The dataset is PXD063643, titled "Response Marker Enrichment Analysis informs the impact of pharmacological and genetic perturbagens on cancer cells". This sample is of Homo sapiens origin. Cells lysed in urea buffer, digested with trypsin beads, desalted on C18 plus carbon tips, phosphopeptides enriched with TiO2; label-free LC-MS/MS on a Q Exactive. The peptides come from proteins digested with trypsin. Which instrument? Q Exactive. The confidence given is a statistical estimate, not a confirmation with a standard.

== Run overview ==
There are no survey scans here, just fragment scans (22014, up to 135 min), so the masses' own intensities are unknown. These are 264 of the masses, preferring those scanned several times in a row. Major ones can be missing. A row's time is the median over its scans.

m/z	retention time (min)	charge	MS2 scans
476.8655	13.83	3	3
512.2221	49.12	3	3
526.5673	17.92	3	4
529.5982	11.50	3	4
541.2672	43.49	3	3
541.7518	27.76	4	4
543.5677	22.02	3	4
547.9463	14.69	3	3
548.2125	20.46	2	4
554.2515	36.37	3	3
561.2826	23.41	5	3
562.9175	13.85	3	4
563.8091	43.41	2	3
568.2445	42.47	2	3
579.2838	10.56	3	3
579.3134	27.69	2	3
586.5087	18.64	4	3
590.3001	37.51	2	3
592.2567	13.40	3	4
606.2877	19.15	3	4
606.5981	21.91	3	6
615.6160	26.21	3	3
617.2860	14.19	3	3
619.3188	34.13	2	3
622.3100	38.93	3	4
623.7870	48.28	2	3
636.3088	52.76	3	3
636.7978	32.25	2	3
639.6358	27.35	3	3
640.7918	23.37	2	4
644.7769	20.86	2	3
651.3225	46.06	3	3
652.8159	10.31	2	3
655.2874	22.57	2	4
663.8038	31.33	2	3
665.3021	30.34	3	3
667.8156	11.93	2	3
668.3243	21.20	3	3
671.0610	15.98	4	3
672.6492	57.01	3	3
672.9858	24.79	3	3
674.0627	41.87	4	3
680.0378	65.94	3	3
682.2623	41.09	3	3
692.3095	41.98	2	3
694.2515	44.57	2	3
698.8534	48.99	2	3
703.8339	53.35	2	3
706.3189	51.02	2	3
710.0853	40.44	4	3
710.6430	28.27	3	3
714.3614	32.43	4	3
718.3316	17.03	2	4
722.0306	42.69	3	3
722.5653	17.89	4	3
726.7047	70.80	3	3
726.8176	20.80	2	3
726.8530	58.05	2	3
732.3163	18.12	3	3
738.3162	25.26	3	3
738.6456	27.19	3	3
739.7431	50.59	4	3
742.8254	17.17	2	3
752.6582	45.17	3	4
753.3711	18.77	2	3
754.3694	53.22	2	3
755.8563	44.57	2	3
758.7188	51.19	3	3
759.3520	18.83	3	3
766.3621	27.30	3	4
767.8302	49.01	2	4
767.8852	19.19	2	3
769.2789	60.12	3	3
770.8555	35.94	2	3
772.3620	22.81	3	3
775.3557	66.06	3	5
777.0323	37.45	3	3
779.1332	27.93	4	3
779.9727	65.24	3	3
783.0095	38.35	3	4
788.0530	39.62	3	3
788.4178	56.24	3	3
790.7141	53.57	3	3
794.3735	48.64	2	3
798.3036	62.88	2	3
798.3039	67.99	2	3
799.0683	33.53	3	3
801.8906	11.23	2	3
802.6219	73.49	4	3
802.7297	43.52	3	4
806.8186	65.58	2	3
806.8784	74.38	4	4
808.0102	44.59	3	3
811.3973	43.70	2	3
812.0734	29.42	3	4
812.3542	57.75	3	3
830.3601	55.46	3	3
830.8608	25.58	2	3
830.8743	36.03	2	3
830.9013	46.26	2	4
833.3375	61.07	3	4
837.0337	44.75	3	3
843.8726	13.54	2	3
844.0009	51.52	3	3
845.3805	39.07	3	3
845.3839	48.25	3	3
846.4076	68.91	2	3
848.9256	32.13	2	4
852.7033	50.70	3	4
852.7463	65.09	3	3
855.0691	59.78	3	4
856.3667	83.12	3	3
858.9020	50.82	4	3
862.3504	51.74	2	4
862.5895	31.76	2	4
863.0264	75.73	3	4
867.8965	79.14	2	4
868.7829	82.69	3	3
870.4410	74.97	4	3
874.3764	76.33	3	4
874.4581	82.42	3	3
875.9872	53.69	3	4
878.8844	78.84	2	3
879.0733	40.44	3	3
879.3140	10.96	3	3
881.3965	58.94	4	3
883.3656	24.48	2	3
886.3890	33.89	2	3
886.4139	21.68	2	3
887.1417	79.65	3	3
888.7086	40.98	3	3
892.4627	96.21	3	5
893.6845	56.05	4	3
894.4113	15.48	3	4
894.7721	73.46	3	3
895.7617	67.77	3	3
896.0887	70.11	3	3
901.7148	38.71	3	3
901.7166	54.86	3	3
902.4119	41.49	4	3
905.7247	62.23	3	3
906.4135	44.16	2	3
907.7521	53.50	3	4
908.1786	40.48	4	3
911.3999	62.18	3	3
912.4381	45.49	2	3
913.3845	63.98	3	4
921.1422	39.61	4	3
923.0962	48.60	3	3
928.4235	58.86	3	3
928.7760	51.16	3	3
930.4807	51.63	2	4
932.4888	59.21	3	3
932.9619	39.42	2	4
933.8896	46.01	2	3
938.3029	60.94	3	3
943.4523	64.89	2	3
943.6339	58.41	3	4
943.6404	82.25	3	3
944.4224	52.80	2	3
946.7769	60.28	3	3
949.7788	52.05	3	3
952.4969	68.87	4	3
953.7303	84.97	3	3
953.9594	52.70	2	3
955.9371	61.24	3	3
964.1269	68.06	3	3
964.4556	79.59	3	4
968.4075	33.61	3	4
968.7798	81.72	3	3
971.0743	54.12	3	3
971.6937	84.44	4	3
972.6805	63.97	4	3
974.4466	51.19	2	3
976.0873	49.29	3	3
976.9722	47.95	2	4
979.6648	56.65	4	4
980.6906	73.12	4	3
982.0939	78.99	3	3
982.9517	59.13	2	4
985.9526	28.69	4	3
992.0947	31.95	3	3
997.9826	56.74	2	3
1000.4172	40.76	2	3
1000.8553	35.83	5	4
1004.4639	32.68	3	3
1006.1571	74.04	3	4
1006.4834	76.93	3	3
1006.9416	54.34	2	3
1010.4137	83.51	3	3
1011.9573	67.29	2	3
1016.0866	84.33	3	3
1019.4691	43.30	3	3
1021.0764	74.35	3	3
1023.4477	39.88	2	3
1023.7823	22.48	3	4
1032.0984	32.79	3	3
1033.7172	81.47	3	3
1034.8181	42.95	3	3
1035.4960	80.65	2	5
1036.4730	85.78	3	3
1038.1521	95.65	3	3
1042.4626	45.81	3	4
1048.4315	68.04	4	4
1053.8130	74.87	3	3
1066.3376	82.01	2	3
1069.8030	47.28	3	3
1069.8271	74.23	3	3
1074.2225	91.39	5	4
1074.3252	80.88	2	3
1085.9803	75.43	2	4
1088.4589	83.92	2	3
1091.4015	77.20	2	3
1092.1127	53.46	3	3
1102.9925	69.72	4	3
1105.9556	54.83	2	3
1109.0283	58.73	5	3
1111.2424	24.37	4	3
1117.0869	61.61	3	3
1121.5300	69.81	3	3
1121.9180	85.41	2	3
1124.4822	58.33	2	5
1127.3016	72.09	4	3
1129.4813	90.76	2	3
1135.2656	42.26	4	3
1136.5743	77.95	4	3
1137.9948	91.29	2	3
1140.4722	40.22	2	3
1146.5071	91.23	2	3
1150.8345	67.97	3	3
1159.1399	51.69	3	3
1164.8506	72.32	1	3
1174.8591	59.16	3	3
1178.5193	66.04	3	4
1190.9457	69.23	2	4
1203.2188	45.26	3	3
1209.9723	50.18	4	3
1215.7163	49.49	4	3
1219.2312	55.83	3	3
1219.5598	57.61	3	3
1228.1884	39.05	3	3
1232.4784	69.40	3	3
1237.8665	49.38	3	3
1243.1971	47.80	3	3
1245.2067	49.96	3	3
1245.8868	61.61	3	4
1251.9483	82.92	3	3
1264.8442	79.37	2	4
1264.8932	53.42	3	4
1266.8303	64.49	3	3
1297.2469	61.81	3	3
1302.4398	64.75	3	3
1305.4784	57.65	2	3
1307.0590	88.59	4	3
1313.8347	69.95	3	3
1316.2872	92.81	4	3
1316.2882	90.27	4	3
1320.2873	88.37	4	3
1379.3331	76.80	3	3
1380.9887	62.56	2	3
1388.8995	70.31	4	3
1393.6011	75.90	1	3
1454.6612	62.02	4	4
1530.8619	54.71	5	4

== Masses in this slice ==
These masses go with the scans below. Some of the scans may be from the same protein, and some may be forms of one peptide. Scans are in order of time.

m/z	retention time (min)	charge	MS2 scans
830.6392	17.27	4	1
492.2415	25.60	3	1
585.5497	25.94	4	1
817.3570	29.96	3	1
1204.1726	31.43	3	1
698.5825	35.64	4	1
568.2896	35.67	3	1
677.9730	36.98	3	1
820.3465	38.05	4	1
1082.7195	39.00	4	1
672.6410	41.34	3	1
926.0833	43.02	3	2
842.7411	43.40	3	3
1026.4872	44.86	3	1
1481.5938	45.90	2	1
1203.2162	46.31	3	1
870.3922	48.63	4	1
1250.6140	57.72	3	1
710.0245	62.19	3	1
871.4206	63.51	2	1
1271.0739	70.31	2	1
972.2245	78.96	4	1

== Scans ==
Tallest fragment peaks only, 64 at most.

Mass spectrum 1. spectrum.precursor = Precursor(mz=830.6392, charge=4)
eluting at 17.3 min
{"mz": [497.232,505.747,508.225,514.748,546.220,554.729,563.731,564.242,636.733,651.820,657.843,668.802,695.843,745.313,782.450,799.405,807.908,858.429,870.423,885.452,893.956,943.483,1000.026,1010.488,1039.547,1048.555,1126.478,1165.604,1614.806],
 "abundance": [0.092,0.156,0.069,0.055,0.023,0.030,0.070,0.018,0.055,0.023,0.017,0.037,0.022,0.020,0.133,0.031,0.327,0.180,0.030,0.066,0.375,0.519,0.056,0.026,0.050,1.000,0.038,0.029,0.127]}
Hits: {"GSAS(ph)PHKSS(ph)PQPLVATPSQHHQQQQQQIK": "45%", "GS(ph)ASPHKSS(ph)PQPLVATPSQHHQQQQQQIK": "10%", "GSAS(ph)PHKS(ph)SPQPLVATPSQHHQQQQQQIK": "10%", "GS(ph)AS(ph)PHKSSPQPLVATPSQHHQQQQQQIK": "10%"}
Protein: CXXC-type zinc finger protein 1 (CXXC1, Q9P0U4), if the peptide is right
Ion assignments, taking the likeliest candidate: b(11)-H3PO4++ at 563.731, b(13)-H3PO4++ at 668.802, y(13)++ at 807.908, y(14)++ at 858.429, y(15)++ at 893.956, y(16)++ at 943.483, y(17)++ at 1000.026, y(18)-H2O++ at 1039.547, y(18)++ at 1048.555, b(11)-H3PO4 at 1126.478, y(9) at 1165.604, y(13) at 1614.806

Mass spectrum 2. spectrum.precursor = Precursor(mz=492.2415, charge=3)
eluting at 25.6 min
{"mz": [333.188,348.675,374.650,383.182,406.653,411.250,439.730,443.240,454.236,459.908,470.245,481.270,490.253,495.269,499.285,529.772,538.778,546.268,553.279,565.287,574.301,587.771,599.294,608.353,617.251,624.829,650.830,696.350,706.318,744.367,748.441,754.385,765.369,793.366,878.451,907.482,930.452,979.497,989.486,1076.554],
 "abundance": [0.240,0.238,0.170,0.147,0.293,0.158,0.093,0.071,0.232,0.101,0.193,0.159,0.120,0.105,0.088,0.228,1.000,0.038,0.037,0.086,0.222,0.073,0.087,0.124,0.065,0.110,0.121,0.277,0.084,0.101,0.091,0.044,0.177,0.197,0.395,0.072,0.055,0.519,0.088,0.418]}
Hits: {"KTAPTLS(ph)PEHWK": "99%"}
Protein: Chromosome alignment-maintaining phosphoprotein 1 (CHAMP1, Q96JM3)
Ion assignments: y(2) at 333.188, y(5)++ at 348.675, y(6)-H3PO4++ at 383.182, y(7)-H3PO4++ at 439.730, y(3) at 470.245, b(5)-H2O at 481.270, y(8)-H3PO4++ at 490.253, b(5) at 499.285, y(9)-H3PO4++ at 538.778, y(10)-H3PO4++ at 574.301, y(9)++ at 587.771, y(4) at 599.294, y(11)-H3PO4++ at 624.829, y(5) at 696.350, y(6)-H3PO4 at 765.369, y(7)-H3PO4 at 878.451, b(9)-H3PO4 at 907.482, y(8)-H3PO4 at 979.497, y(9)-H3PO4 at 1076.554

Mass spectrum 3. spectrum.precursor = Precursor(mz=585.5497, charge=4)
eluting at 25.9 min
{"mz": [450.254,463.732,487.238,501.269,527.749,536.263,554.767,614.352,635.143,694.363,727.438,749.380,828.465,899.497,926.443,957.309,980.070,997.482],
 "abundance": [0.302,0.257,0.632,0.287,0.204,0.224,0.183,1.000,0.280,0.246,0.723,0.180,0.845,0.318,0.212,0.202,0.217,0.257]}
Hits: {"KTAAELLQSQGSQAGGS(ph)QTLKR": "35%", "KTAAELLQSQGSQAGGSQT(ph)LKR": "25%"}
Protein: Septin-6 (SEPTIN6, Q14141), if the peptide is right
Ion assignments, taking the likeliest candidate: y(9)-H3PO4++ at 450.254, y(8)++ at 463.732, b(5) at 501.269, y(10)-NH3++ at 554.767, b(6) at 614.352, b(7) at 727.438, y(8)-H3PO4 at 828.465, y(9)-H3PO4 at 899.497, y(8) at 926.443, y(9) at 997.482

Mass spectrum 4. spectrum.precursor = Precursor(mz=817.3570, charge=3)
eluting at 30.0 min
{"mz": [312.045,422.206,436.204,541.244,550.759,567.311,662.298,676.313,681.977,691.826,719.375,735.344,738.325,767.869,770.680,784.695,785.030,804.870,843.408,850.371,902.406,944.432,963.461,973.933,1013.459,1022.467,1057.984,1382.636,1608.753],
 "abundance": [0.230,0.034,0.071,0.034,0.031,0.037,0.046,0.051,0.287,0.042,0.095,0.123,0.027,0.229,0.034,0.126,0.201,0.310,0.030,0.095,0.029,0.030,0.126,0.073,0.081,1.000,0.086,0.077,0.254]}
Hits: {"AS(ph)PAPGSGHPEGPGAHLDMNSLDR": "90%"}
Protein: Mitochondrial import receptor subunit TOM70 (TOMM70, O94826)
Ion assignments: y(9)++ at 550.759, y(13)++ at 691.826, y(6) at 735.344, precursor-H3PO4+++ at 784.695, precursor-H3PO4+++ isotope at 785.030, y(15)++ at 804.870, y(7) at 850.371, y(8) at 963.461, y(19)++ at 973.933, y(20)-H2O++ at 1013.459, y(20)++ at 1022.467, y(21)++ at 1057.984, y(13) at 1382.636, y(15) at 1608.753

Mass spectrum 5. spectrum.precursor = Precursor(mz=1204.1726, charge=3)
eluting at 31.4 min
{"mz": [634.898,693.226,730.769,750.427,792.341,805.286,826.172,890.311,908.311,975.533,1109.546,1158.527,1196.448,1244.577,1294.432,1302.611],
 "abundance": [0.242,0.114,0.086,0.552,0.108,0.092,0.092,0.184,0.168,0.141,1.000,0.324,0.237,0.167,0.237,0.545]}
Hits: {"HS(ph)SVSDSQPC(cam)EPPSVGTEYSQGAS(ph)PQPQHQLK at M+1": "15%", "HSS(ph)VSDSQPC(cam)EPPSVGTEYSQGAS(ph)PQPQHQLK at M+1": "15%", "HSSVS(ph)DSQPC(cam)EPPSVGTEYSQGAS(ph)PQPQHQLK at M+1": "10%"}
Protein: Homeobox protein cut-like 1 (CUX1, P39880), if the peptide is right
Ion assignments, taking the likeliest candidate: b(6) at 693.226, y(6) at 750.427, b(8)-H2O at 890.311, b(8) at 908.311, y(8) at 975.533, y(21)-H3PO4++ at 1109.546, y(21)++ at 1158.527, b(11)-H3PO4 at 1196.448, b(11) at 1294.432, y(24)-H3PO4++ at 1302.611

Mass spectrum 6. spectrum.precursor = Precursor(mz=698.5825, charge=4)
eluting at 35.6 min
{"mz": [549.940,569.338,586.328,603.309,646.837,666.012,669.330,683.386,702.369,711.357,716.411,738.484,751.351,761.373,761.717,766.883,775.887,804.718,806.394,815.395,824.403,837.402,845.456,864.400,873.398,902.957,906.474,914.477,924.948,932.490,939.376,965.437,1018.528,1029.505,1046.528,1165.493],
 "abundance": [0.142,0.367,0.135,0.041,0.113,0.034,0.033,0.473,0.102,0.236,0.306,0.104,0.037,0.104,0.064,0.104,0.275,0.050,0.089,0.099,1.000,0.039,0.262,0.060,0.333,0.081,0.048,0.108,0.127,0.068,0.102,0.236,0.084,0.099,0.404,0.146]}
Hits: {"RALVEFESNPEETREPGS(ph)PPSVQR": "90%"}
Protein: Coiled-coil domain-containing protein 86 (CCDC86, Q9H6F5)
Ion assignments: b(5) at 569.338, y(5) at 586.328, y(12)-H3PO4++ at 646.837, y(6) at 683.386, y(13)-H3PO4++ at 711.357, b(6) at 716.411, y(13)-H2O++ at 751.351, y(14)-H3PO4++ at 775.887, y(15)-H3PO4++ at 824.403, b(7) at 845.456, y(15)-H2O++ at 864.400, y(15)++ at 873.398, y(9)-H3PO4 at 906.474, b(8)-H2O at 914.477, y(17)-H3PO4++ at 924.948, b(8) at 932.490, y(17)-NH3++ at 965.437, a(9) at 1018.528, b(9)-NH3 at 1029.505, b(9) at 1046.528

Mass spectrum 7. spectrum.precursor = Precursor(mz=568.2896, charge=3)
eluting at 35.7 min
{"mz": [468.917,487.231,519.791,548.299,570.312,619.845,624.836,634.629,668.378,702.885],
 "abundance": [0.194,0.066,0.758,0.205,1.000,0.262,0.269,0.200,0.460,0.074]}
Hits: {"SLS(ph)PVTPSESLPRPR": "85%"}
Protein: CXXC-type zinc finger protein 1 (CXXC1, Q9P0U4)
Ion assignments: y(9)++ at 519.791, y(10)++ at 570.312, y(11)++ at 619.845, y(12)++ at 668.378, y(13)-H3PO4++ at 702.885

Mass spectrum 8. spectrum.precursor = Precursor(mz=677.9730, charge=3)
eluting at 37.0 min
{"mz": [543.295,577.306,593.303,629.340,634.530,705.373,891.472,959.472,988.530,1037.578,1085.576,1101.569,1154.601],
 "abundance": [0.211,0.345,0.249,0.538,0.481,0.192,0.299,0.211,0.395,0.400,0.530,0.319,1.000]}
Hits: {"M(ox)SMTGAGKS(ph)PPSVQSLAMR": "70%", "M(ox)S(ph)MTGAGKSPPSVQSLAMR": "5%", "MS(ph)M(ox)TGAGKSPPSVQSLAMR": "5%", "M(ox)SMT(ph)GAGKSPPSVQSLAMR": "5%"}
Protein: Histone-lysine N-methyltransferase EHMT2 (EHMT2, Q96KQ7)
Ion assignments, taking the likeliest candidate: y(10)++ at 543.295, y(5) at 577.306, y(6) at 705.373, y(8) at 891.472, y(9) at 988.530, y(10) at 1085.576, y(11)-H3PO4 at 1154.601

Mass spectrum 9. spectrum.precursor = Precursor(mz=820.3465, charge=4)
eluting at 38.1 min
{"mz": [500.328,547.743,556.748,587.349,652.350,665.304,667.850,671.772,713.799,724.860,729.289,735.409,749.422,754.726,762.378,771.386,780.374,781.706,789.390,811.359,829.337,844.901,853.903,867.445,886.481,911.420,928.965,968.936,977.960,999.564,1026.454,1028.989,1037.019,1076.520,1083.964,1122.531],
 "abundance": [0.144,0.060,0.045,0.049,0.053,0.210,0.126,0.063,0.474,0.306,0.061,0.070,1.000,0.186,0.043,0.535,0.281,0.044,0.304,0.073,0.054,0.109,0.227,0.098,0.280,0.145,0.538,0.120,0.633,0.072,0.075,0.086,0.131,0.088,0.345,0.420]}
Hits: {"KKSGVSS(ph)DNEDDDDEEDGNYLHPSLFASK": "50%", "KKSGVS(ph)SDNEDDDDEEDGNYLHPSLFASK": "25%", "KKS(ph)GVSSDNEDDDDEEDGNYLHPSLFASK": "10%"}
Protein: Splicing factor, suppressor of white-apricot homolog (SFSWAP, Q12872)
Ion assignments, taking the likeliest candidate: b(5) at 500.328, b(6) at 587.349, b(12)++ at 671.772, y(13)++ at 724.860, b(13)++ at 729.289, y(7) at 749.422, b(8)-H3PO4 at 771.386, y(14)-H2O++ at 780.374, y(14)++ at 789.390, y(15)-H2O++ at 844.901, y(15)++ at 853.903, y(8) at 886.481, y(16)++ at 911.420, y(17)++ at 968.936, y(9) at 999.564, y(18)++ at 1026.454, y(19)++ at 1083.964

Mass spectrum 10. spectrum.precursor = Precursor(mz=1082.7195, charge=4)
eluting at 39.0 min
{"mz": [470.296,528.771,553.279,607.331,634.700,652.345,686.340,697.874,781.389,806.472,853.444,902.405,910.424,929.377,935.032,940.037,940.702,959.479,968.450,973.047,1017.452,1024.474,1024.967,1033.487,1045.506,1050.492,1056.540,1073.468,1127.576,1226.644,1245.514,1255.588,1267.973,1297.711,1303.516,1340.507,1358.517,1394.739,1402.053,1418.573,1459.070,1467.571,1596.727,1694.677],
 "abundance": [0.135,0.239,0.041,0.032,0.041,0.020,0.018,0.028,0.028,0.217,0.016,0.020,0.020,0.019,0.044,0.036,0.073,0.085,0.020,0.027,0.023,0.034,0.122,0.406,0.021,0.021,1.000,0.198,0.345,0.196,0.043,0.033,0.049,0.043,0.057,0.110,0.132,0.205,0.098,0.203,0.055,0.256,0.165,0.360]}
Hits: {"VKLDDDS(ph)DDDEESKEGQESSSSAANTNPAVAPPC(cam)VVVEEK": "10%", "VKLDDDSDDDEESKEGQESSSS(ph)AANTNPAVAPPC(cam)VVVEEK": "10%", "VKLDDDSDDDEESKEGQES(ph)SSSAANTNPAVAPPC(cam)VVVEEK": "10%", "VKLDDDSDDDEESKEGQESSS(ph)SAANTNPAVAPPC(cam)VVVEEK": "10%"}
Protein: Splicing factor, suppressor of white-apricot homolog (SFSWAP, Q12872), if the peptide is right
Ion assignments, taking the likeliest candidate: y(9)++ at 528.771, internal PPC(cam)VV at 553.279, internal PPC(cam)VVV at 652.345, b(6) at 686.340, y(13)++ at 697.874, y(16)-H2O++ at 853.444, b(26)+++ at 940.702, y(8) at 959.479, y(9) at 1056.540, y(10) at 1127.576, y(11) at 1226.644, y(25)-H2O++ at 1255.588, b(12)-H3PO4 at 1358.517, y(13) at 1394.739, b(27)-H3PO4++ at 1418.573, b(27)-NH3++ at 1459.070, b(27)++ at 1467.571

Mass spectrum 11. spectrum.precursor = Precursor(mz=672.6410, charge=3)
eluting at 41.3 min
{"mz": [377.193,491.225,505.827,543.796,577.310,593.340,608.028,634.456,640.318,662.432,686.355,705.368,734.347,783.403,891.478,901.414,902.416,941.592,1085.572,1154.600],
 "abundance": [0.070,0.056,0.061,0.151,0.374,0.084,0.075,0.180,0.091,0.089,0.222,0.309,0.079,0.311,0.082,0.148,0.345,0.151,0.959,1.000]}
Hits: {"MSMTGAGKS(ph)PPSVQSLAMR": "60%", "MS(ph)MTGAGKSPPSVQSLAMR": "15%", "MSMT(ph)GAGKSPPSVQSLAMR": "10%"}
Protein: Histone-lysine N-methyltransferase EHMT2 (EHMT2, Q96KQ7)
Ion assignments, taking the likeliest candidate: y(3) at 377.193, y(5) at 577.310, y(6) at 705.368, y(10) at 1085.572, y(11)-H3PO4 at 1154.600

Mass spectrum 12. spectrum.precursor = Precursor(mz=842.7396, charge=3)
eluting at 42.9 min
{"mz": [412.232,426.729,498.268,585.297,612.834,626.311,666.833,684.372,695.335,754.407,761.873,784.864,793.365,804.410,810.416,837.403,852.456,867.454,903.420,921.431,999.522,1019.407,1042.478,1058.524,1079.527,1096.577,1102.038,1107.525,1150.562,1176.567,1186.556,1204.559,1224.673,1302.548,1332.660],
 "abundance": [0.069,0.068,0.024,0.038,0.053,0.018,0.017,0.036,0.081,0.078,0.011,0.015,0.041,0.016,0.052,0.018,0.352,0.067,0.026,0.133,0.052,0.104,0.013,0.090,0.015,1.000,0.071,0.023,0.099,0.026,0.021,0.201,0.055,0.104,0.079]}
Hits: {"KPSPSES(ph)PEPWKPFPAVSPEPR": "95%"}
Protein: Chromosome alignment-maintaining phosphoprotein 1 (CHAMP1, Q96JM3)
Ion assignments: internal PWK at 412.232, y(8)++ at 426.729, y(4) at 498.268, y(5) at 585.297, y(11)++ at 612.834, b(6) at 626.311, b(12)-H3PO4++ at 666.833, y(6) at 684.372, b(7)-H3PO4 at 695.335, y(13)++ at 754.407, y(14)-NH3++ at 810.416, b(15)-H3PO4++ at 837.403, y(8) at 852.456, y(15)++ at 867.454, b(9)-H3PO4 at 921.431, y(9) at 999.522, b(9) at 1019.407, y(19)-H3PO4++ at 1058.524, y(10) at 1096.577, y(20)-H3PO4++ at 1102.038, y(19)++ at 1107.525, y(21)-H3PO4++ at 1150.562, b(21)++ at 1176.567, b(11)-H3PO4 at 1204.559, y(11) at 1224.673, b(11) at 1302.548, b(12)-H3PO4 at 1332.660

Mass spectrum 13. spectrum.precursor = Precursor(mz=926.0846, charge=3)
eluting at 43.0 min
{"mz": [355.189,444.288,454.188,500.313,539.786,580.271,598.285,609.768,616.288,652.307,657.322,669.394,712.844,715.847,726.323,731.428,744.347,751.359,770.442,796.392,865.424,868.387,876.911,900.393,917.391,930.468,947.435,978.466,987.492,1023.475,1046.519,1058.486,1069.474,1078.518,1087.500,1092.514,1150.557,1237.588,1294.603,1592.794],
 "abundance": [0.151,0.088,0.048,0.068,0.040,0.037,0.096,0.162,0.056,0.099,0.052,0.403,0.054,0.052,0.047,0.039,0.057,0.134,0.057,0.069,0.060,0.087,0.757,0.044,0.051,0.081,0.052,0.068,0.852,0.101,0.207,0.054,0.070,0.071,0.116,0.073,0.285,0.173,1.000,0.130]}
Hits: {"TASISSSPSEGT(ph)PTVGSYGC(cam)TPQSLPK": "45%", "TASISSS(ph)PSEGTPTVGSYGC(cam)TPQSLPK": "20%", "TASISS(ph)SPSEGTPTVGSYGC(cam)TPQSLPK": "5%", "TASIS(ph)SSPSEGTPTVGSYGC(cam)TPQSLPK": "5%"}
Protein: La-related protein 1 (LARP1, Q6PKG0), if the peptide is right
Ion assignments, taking the likeliest candidate: b(7)-H2O at 616.288, y(6) at 669.394, y(7) at 770.442, y(15)++ at 796.392, y(8) at 930.468, b(10) at 947.435, y(9) at 987.492, b(12)-H3PO4 at 1087.500, y(10) at 1150.557, y(11) at 1237.588, y(12) at 1294.603

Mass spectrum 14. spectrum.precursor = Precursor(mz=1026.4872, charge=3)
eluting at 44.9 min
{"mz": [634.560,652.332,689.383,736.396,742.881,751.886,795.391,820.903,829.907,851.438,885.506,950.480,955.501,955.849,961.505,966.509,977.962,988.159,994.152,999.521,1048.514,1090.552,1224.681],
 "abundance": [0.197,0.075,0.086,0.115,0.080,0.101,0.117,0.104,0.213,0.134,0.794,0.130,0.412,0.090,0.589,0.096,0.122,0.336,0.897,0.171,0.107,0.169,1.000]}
Hits: {"VKEEHLDVAS(ph)PDKASS(ph)PELPVSVENIK": "65%", "VKEEHLDVAS(ph)PDKAS(ph)SPELPVSVENIK": "15%", "VKEEHLDVASPDKAS(ph)S(ph)PELPVSVENIK": "10%"}
Protein: Lethal(3)malignant brain tumor-like protein 2 (L3MBTL2, Q969R5)
Ion assignments, taking the likeliest candidate: y(6) at 689.383, b(6) at 736.396, b(7) at 851.438, y(8) at 885.506, b(8) at 950.480, b(10)-H3PO4 at 1090.552, y(11) at 1224.681

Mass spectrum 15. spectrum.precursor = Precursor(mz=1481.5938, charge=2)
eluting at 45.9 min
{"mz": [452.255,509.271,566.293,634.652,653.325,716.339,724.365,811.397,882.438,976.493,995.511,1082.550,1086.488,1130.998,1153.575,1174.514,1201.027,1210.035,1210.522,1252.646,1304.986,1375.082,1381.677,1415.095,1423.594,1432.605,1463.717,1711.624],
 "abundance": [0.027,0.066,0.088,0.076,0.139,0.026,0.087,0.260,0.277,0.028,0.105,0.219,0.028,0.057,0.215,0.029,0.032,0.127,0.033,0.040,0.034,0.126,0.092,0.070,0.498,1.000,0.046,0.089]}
Hits: {"DSQDASAEQS(ph)DHDDEVASLASASGGFGTK": "65%", "DSQDAS(ph)AEQSDHDDEVASLASASGGFGTK": "30%"}
Protein: Enhancer of mRNA-decapping protein 4 (EDC4, Q6P2E9)
Ion assignments, taking the likeliest candidate: y(4) at 452.255, y(5) at 509.271, y(6) at 566.293, y(7) at 653.325, y(8) at 724.365, y(9) at 811.397, y(10) at 882.438, y(11) at 995.511, y(12) at 1082.550, y(23)-H3PO4++ at 1130.998, y(13) at 1153.575, y(24)-H3PO4++ at 1174.514, y(25)-H3PO4++ at 1210.035, y(14) at 1252.646, y(28)-H3PO4++ at 1375.082, y(15) at 1381.677, y(28)-H2O++ at 1415.095, precursor-H3PO4++ at 1432.605, b(16)-H3PO4 at 1711.624

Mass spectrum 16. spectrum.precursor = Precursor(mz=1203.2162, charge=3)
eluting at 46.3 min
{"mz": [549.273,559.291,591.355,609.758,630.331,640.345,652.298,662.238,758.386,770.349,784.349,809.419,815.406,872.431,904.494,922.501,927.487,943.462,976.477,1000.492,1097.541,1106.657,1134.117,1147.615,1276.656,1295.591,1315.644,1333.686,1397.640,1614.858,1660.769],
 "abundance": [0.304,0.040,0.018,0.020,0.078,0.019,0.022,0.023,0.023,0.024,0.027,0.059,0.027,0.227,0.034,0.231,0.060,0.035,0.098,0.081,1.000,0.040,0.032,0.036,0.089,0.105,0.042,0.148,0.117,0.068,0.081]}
Hits: {"ES(ph)PRPLQLPGAEGPAISDGEEGGGEPGAGGGAAGAAGAGR": "30%", "ESPRPLQLPGAEGPAIS(ph)DGEEGGGEPGAGGGAAGAAGAGR": "25%"}
Protein: La-related protein 1 (LARP1, Q6PKG0), if the peptide is right
Ion assignments, taking the likeliest candidate: y(15)++ at 549.273, y(7) at 559.291, y(8) at 630.331, y(10) at 758.386, y(11) at 815.406, y(12) at 872.431, y(13) at 943.462, y(14) at 1000.492, y(15) at 1097.541, y(19) at 1397.640

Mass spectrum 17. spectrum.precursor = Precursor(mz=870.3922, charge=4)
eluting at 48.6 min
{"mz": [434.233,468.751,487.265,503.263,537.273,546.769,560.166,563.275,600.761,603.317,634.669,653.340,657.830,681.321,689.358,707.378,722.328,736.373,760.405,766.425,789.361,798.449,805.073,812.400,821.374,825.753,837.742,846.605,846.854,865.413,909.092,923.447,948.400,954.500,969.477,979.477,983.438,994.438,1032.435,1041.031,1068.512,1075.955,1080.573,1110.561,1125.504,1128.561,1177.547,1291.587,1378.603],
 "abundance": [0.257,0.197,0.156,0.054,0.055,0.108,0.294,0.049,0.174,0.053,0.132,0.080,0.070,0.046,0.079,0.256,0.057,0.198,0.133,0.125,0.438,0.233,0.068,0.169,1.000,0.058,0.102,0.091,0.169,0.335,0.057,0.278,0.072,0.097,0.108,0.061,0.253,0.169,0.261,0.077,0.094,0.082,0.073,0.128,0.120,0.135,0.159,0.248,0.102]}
Hits: {"RPPSQSLTSSSLSSPDIFDSPS(ph)PEEDKEEHI": "75%", "RPPSQSLTSSSLSSPDIFDS(ph)PSPEEDKEEHI": "15%"}
Protein: SH3 domain-containing kinase-binding protein 1 (SH3KBP1, Q96B97)
Ion assignments, taking the likeliest candidate: b(8)++ at 434.233, b(9)-H2O++ at 468.751, b(6) at 653.340, b(7) at 766.425, b(9) at 954.500, y(17)-H3PO4++ at 983.438, y(17)++ at 1032.435, y(18)++ at 1075.955, b(11)-H2O at 1110.561, y(9) at 1125.504, b(11) at 1128.561, b(22)++ at 1177.547, y(11)-H3PO4 at 1291.587, y(12)-H3PO4 at 1378.603

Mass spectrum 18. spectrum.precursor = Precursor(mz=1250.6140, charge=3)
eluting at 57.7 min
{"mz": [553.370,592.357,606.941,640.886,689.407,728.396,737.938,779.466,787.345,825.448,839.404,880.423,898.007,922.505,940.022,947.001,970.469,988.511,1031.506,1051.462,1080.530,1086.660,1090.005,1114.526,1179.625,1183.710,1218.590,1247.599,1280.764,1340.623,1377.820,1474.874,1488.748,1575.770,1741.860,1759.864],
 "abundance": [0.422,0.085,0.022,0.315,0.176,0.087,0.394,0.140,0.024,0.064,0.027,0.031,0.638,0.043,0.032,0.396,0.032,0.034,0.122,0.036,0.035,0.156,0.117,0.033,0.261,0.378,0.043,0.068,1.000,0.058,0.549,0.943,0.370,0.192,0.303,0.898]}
Hits: {"KPSKYPLC(cam)SADAAVSTT(ph)PPGS(ph)PPPPPPLPEPPVLK": "60%", "KPSKYPLC(cam)SADAAVS(ph)TTPPGS(ph)PPPPPPLPEPPVLK": "15%", "KPSKYPLC(cam)SADAAVST(ph)TPPGS(ph)PPPPPPLPEPPVLK": "5%"}
Protein: Death-inducer obliterator 1 (DIDO1, Q9BTC0)
Ion assignments, taking the likeliest candidate: y(5) at 553.370, y(11)++ at 592.357, y(12)++ at 640.886, y(13)++ at 689.407, y(14)++ at 737.938, y(7) at 779.466, y(18)-H3PO4++ at 898.007, y(18)++ at 947.001, y(19)-H3PO4++ at 988.511, y(10) at 1086.660, y(11) at 1183.710, b(11) at 1247.599, y(12) at 1280.764, y(13) at 1377.820, y(14) at 1474.874, b(14) at 1488.748, b(15) at 1575.770, b(17)-H3PO4 at 1759.864

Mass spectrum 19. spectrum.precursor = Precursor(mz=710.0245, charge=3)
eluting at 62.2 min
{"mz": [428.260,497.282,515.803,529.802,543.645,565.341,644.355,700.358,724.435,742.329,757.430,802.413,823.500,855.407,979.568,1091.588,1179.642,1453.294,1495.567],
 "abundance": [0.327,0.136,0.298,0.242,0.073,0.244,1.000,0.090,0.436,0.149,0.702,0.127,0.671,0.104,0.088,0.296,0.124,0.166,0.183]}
Hits: {"KGLPLGSAVSS(ph)PVLFS(ph)PVGR": "70%", "KGLPLGSAVS(ph)SPVLFS(ph)PVGR": "15%"}
Protein: Nuclear pore complex protein Nup133 (NUP133, Q8WUM0)
Ion assignments, taking the likeliest candidate: y(4) at 428.260, y(5)-H3PO4 at 497.282, y(6)-H3PO4 at 644.355, b(8) at 724.435, y(6) at 742.329, y(7)-H3PO4 at 757.430, b(9) at 823.500, y(7) at 855.407

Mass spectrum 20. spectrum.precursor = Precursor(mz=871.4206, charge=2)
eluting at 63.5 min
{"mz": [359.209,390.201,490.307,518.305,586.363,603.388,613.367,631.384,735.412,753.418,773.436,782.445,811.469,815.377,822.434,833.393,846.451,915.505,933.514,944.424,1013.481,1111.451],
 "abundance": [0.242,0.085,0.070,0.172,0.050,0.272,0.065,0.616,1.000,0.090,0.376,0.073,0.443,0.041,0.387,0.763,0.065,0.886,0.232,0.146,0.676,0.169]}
Hits: {"KFELLPT(ph)PPLS(ph)PSR": "85%"}
Protein: Myc proto-oncogene protein (MYC, P01106) (or a close relative)
Ion assignments: y(3) at 359.209, internal FEL at 390.201, a(4) at 490.307, b(4) at 518.305, a(5) at 603.388, b(5)-H2O at 613.367, b(5) at 631.384, y(7)-H3PO4 at 735.412, b(7)-H3PO4 at 811.469, y(7)-H2O at 815.377, precursor-H3PO4++ at 822.434, y(7) at 833.393, y(9)-H3PO4 at 1013.481, y(9) at 1111.451

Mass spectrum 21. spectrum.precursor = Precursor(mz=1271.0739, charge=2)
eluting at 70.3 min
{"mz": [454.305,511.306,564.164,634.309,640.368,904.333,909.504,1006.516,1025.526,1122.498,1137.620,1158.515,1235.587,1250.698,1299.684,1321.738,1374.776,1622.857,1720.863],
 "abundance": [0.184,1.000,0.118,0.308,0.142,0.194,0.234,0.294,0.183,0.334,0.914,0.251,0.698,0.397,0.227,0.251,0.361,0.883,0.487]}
Hits: {"SMDDDSGLTEAALLDS(ph)SLEGPLPK": "50%", "SMDDDSGLTEAALLDSS(ph)LEGPLPK": "40%"}
Protein: Symplekin (SYMPK, Q92797)
Ion assignments, taking the likeliest candidate: y(4) at 454.305, b(5) at 564.164, y(6) at 640.368, b(9)-H2O at 904.333, y(9)-H3PO4 at 909.504, y(10) at 1122.498, y(11)-H3PO4 at 1137.620, y(11) at 1235.587, y(12)-H3PO4 at 1250.698, y(13)-H3PO4 at 1321.738, y(16)-H3PO4 at 1622.857, y(16) at 1720.863

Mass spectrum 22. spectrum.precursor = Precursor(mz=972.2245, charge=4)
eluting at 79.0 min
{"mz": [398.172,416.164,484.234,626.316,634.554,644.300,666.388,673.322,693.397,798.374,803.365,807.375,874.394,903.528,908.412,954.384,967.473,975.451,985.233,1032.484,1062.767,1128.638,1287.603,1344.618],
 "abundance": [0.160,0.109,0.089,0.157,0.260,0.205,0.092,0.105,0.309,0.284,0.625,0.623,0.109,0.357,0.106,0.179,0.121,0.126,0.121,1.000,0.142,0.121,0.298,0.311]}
Hits: {"EGSAAPLPLY(ph)TSPSLPNITLGLPATGPSAGTAGQQDAER": "30%", "EGSAAPLPLYTS(ph)PSLPNITLGLPATGPSAGTAGQQDAER": "20%"}
Protein: Histone deacetylase 4 (HDAC4, P56524), if the peptide is right
Ion assignments, taking the likeliest candidate: b(5)-H2O at 398.172, b(7) at 626.316, y(13)++ at 644.300, y(17)-H2O++ at 798.374, y(7) at 803.365, y(17)++ at 807.375, y(8) at 874.394, y(9) at 975.451, y(10) at 1032.484, y(13) at 1287.603, y(14) at 1344.618

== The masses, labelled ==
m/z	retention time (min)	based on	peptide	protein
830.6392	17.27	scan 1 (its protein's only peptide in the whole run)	GSAS(ph)PHKSS(ph)PQPLVATPSQHHQQQQQQIK (only a guess)	CXXC1, if the peptide is right (rests on one peptide)
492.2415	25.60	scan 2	KTAPTLS(ph)PEHWK	CHAMP1
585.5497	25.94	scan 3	KTAAELLQSQGSQAGGS(ph)QTLKR (only a guess)	SEPTIN6, if the peptide is right
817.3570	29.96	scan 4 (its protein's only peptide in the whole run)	AS(ph)PAPGSGHPEGPGAHLDMNSLDR	TOMM70 (rests on one peptide)
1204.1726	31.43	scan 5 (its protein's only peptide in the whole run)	HS(ph)SVSDSQPC(cam)EPPSVGTEYSQGAS(ph)PQPQHQLK at M+1 (only a guess)	CUX1, if the peptide is right (rests on one peptide)
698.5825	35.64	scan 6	RALVEFESNPEETREPGS(ph)PPSVQR	CCDC86
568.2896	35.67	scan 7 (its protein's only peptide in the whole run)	SLS(ph)PVTPSESLPRPR	CXXC1 (rests on one peptide)
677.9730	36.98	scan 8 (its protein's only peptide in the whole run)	M(ox)SMTGAGKS(ph)PPSVQSLAMR (site uncertain)	EHMT2 (rests on one peptide)
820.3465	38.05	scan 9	KKSGVSS(ph)DNEDDDDEEDGNYLHPSLFASK (site uncertain)	SFSWAP
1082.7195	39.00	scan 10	VKLDDDS(ph)DDDEESKEGQESSSSAANTNPAVAPPC(cam)VVVEEK (only a guess)	SFSWAP, if the peptide is right
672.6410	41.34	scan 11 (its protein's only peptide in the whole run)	MSMTGAGKS(ph)PPSVQSLAMR (site uncertain)	EHMT2 (rests on one peptide)
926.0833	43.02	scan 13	TASISSSPSEGT(ph)PTVGSYGC(cam)TPQSLPK (only a guess)	LARP1, if the peptide is right
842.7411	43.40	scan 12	KPSPSES(ph)PEPWKPFPAVSPEPR	CHAMP1
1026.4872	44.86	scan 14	VKEEHLDVAS(ph)PDKASS(ph)PELPVSVENIK (site uncertain)	L3MBTL2
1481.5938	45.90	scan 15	DSQDASAEQS(ph)DHDDEVASLASASGGFGTK (site uncertain)	EDC4
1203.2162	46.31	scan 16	ES(ph)PRPLQLPGAEGPAISDGEEGGGEPGAGGGAAGAAGAGR (only a guess)	LARP1, if the peptide is right
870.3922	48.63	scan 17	RPPSQSLTSSSLSSPDIFDSPS(ph)PEEDKEEHI (site uncertain)	SH3KBP1
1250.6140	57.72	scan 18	KPSKYPLC(cam)SADAAVSTT(ph)PPGS(ph)PPPPPPLPEPPVLK (site uncertain)	DIDO1
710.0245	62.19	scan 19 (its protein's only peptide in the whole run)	KGLPLGSAVSS(ph)PVLFS(ph)PVGR (site uncertain)	NUP133 (rests on one peptide)
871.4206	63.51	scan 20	KFELLPT(ph)PPLS(ph)PSR	MYC (or a close relative)
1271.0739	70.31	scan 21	SMDDDSGLTEAALLDS(ph)SLEGPLPK (site uncertain)	SYMPK
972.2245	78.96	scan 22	EGSAAPLPLY(ph)TSPSLPNITLGLPATGPSAGTAGQQDAER (only a guess)	HDAC4, if the peptide is right

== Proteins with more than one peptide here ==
- Scans 2 and 12: 2 peptides of Chromosome alignment-maintaining phosphoprotein 1 (CHAMP1, Q96JM3). These scans cover residues 280-301 and 399-410 of its 812 residues.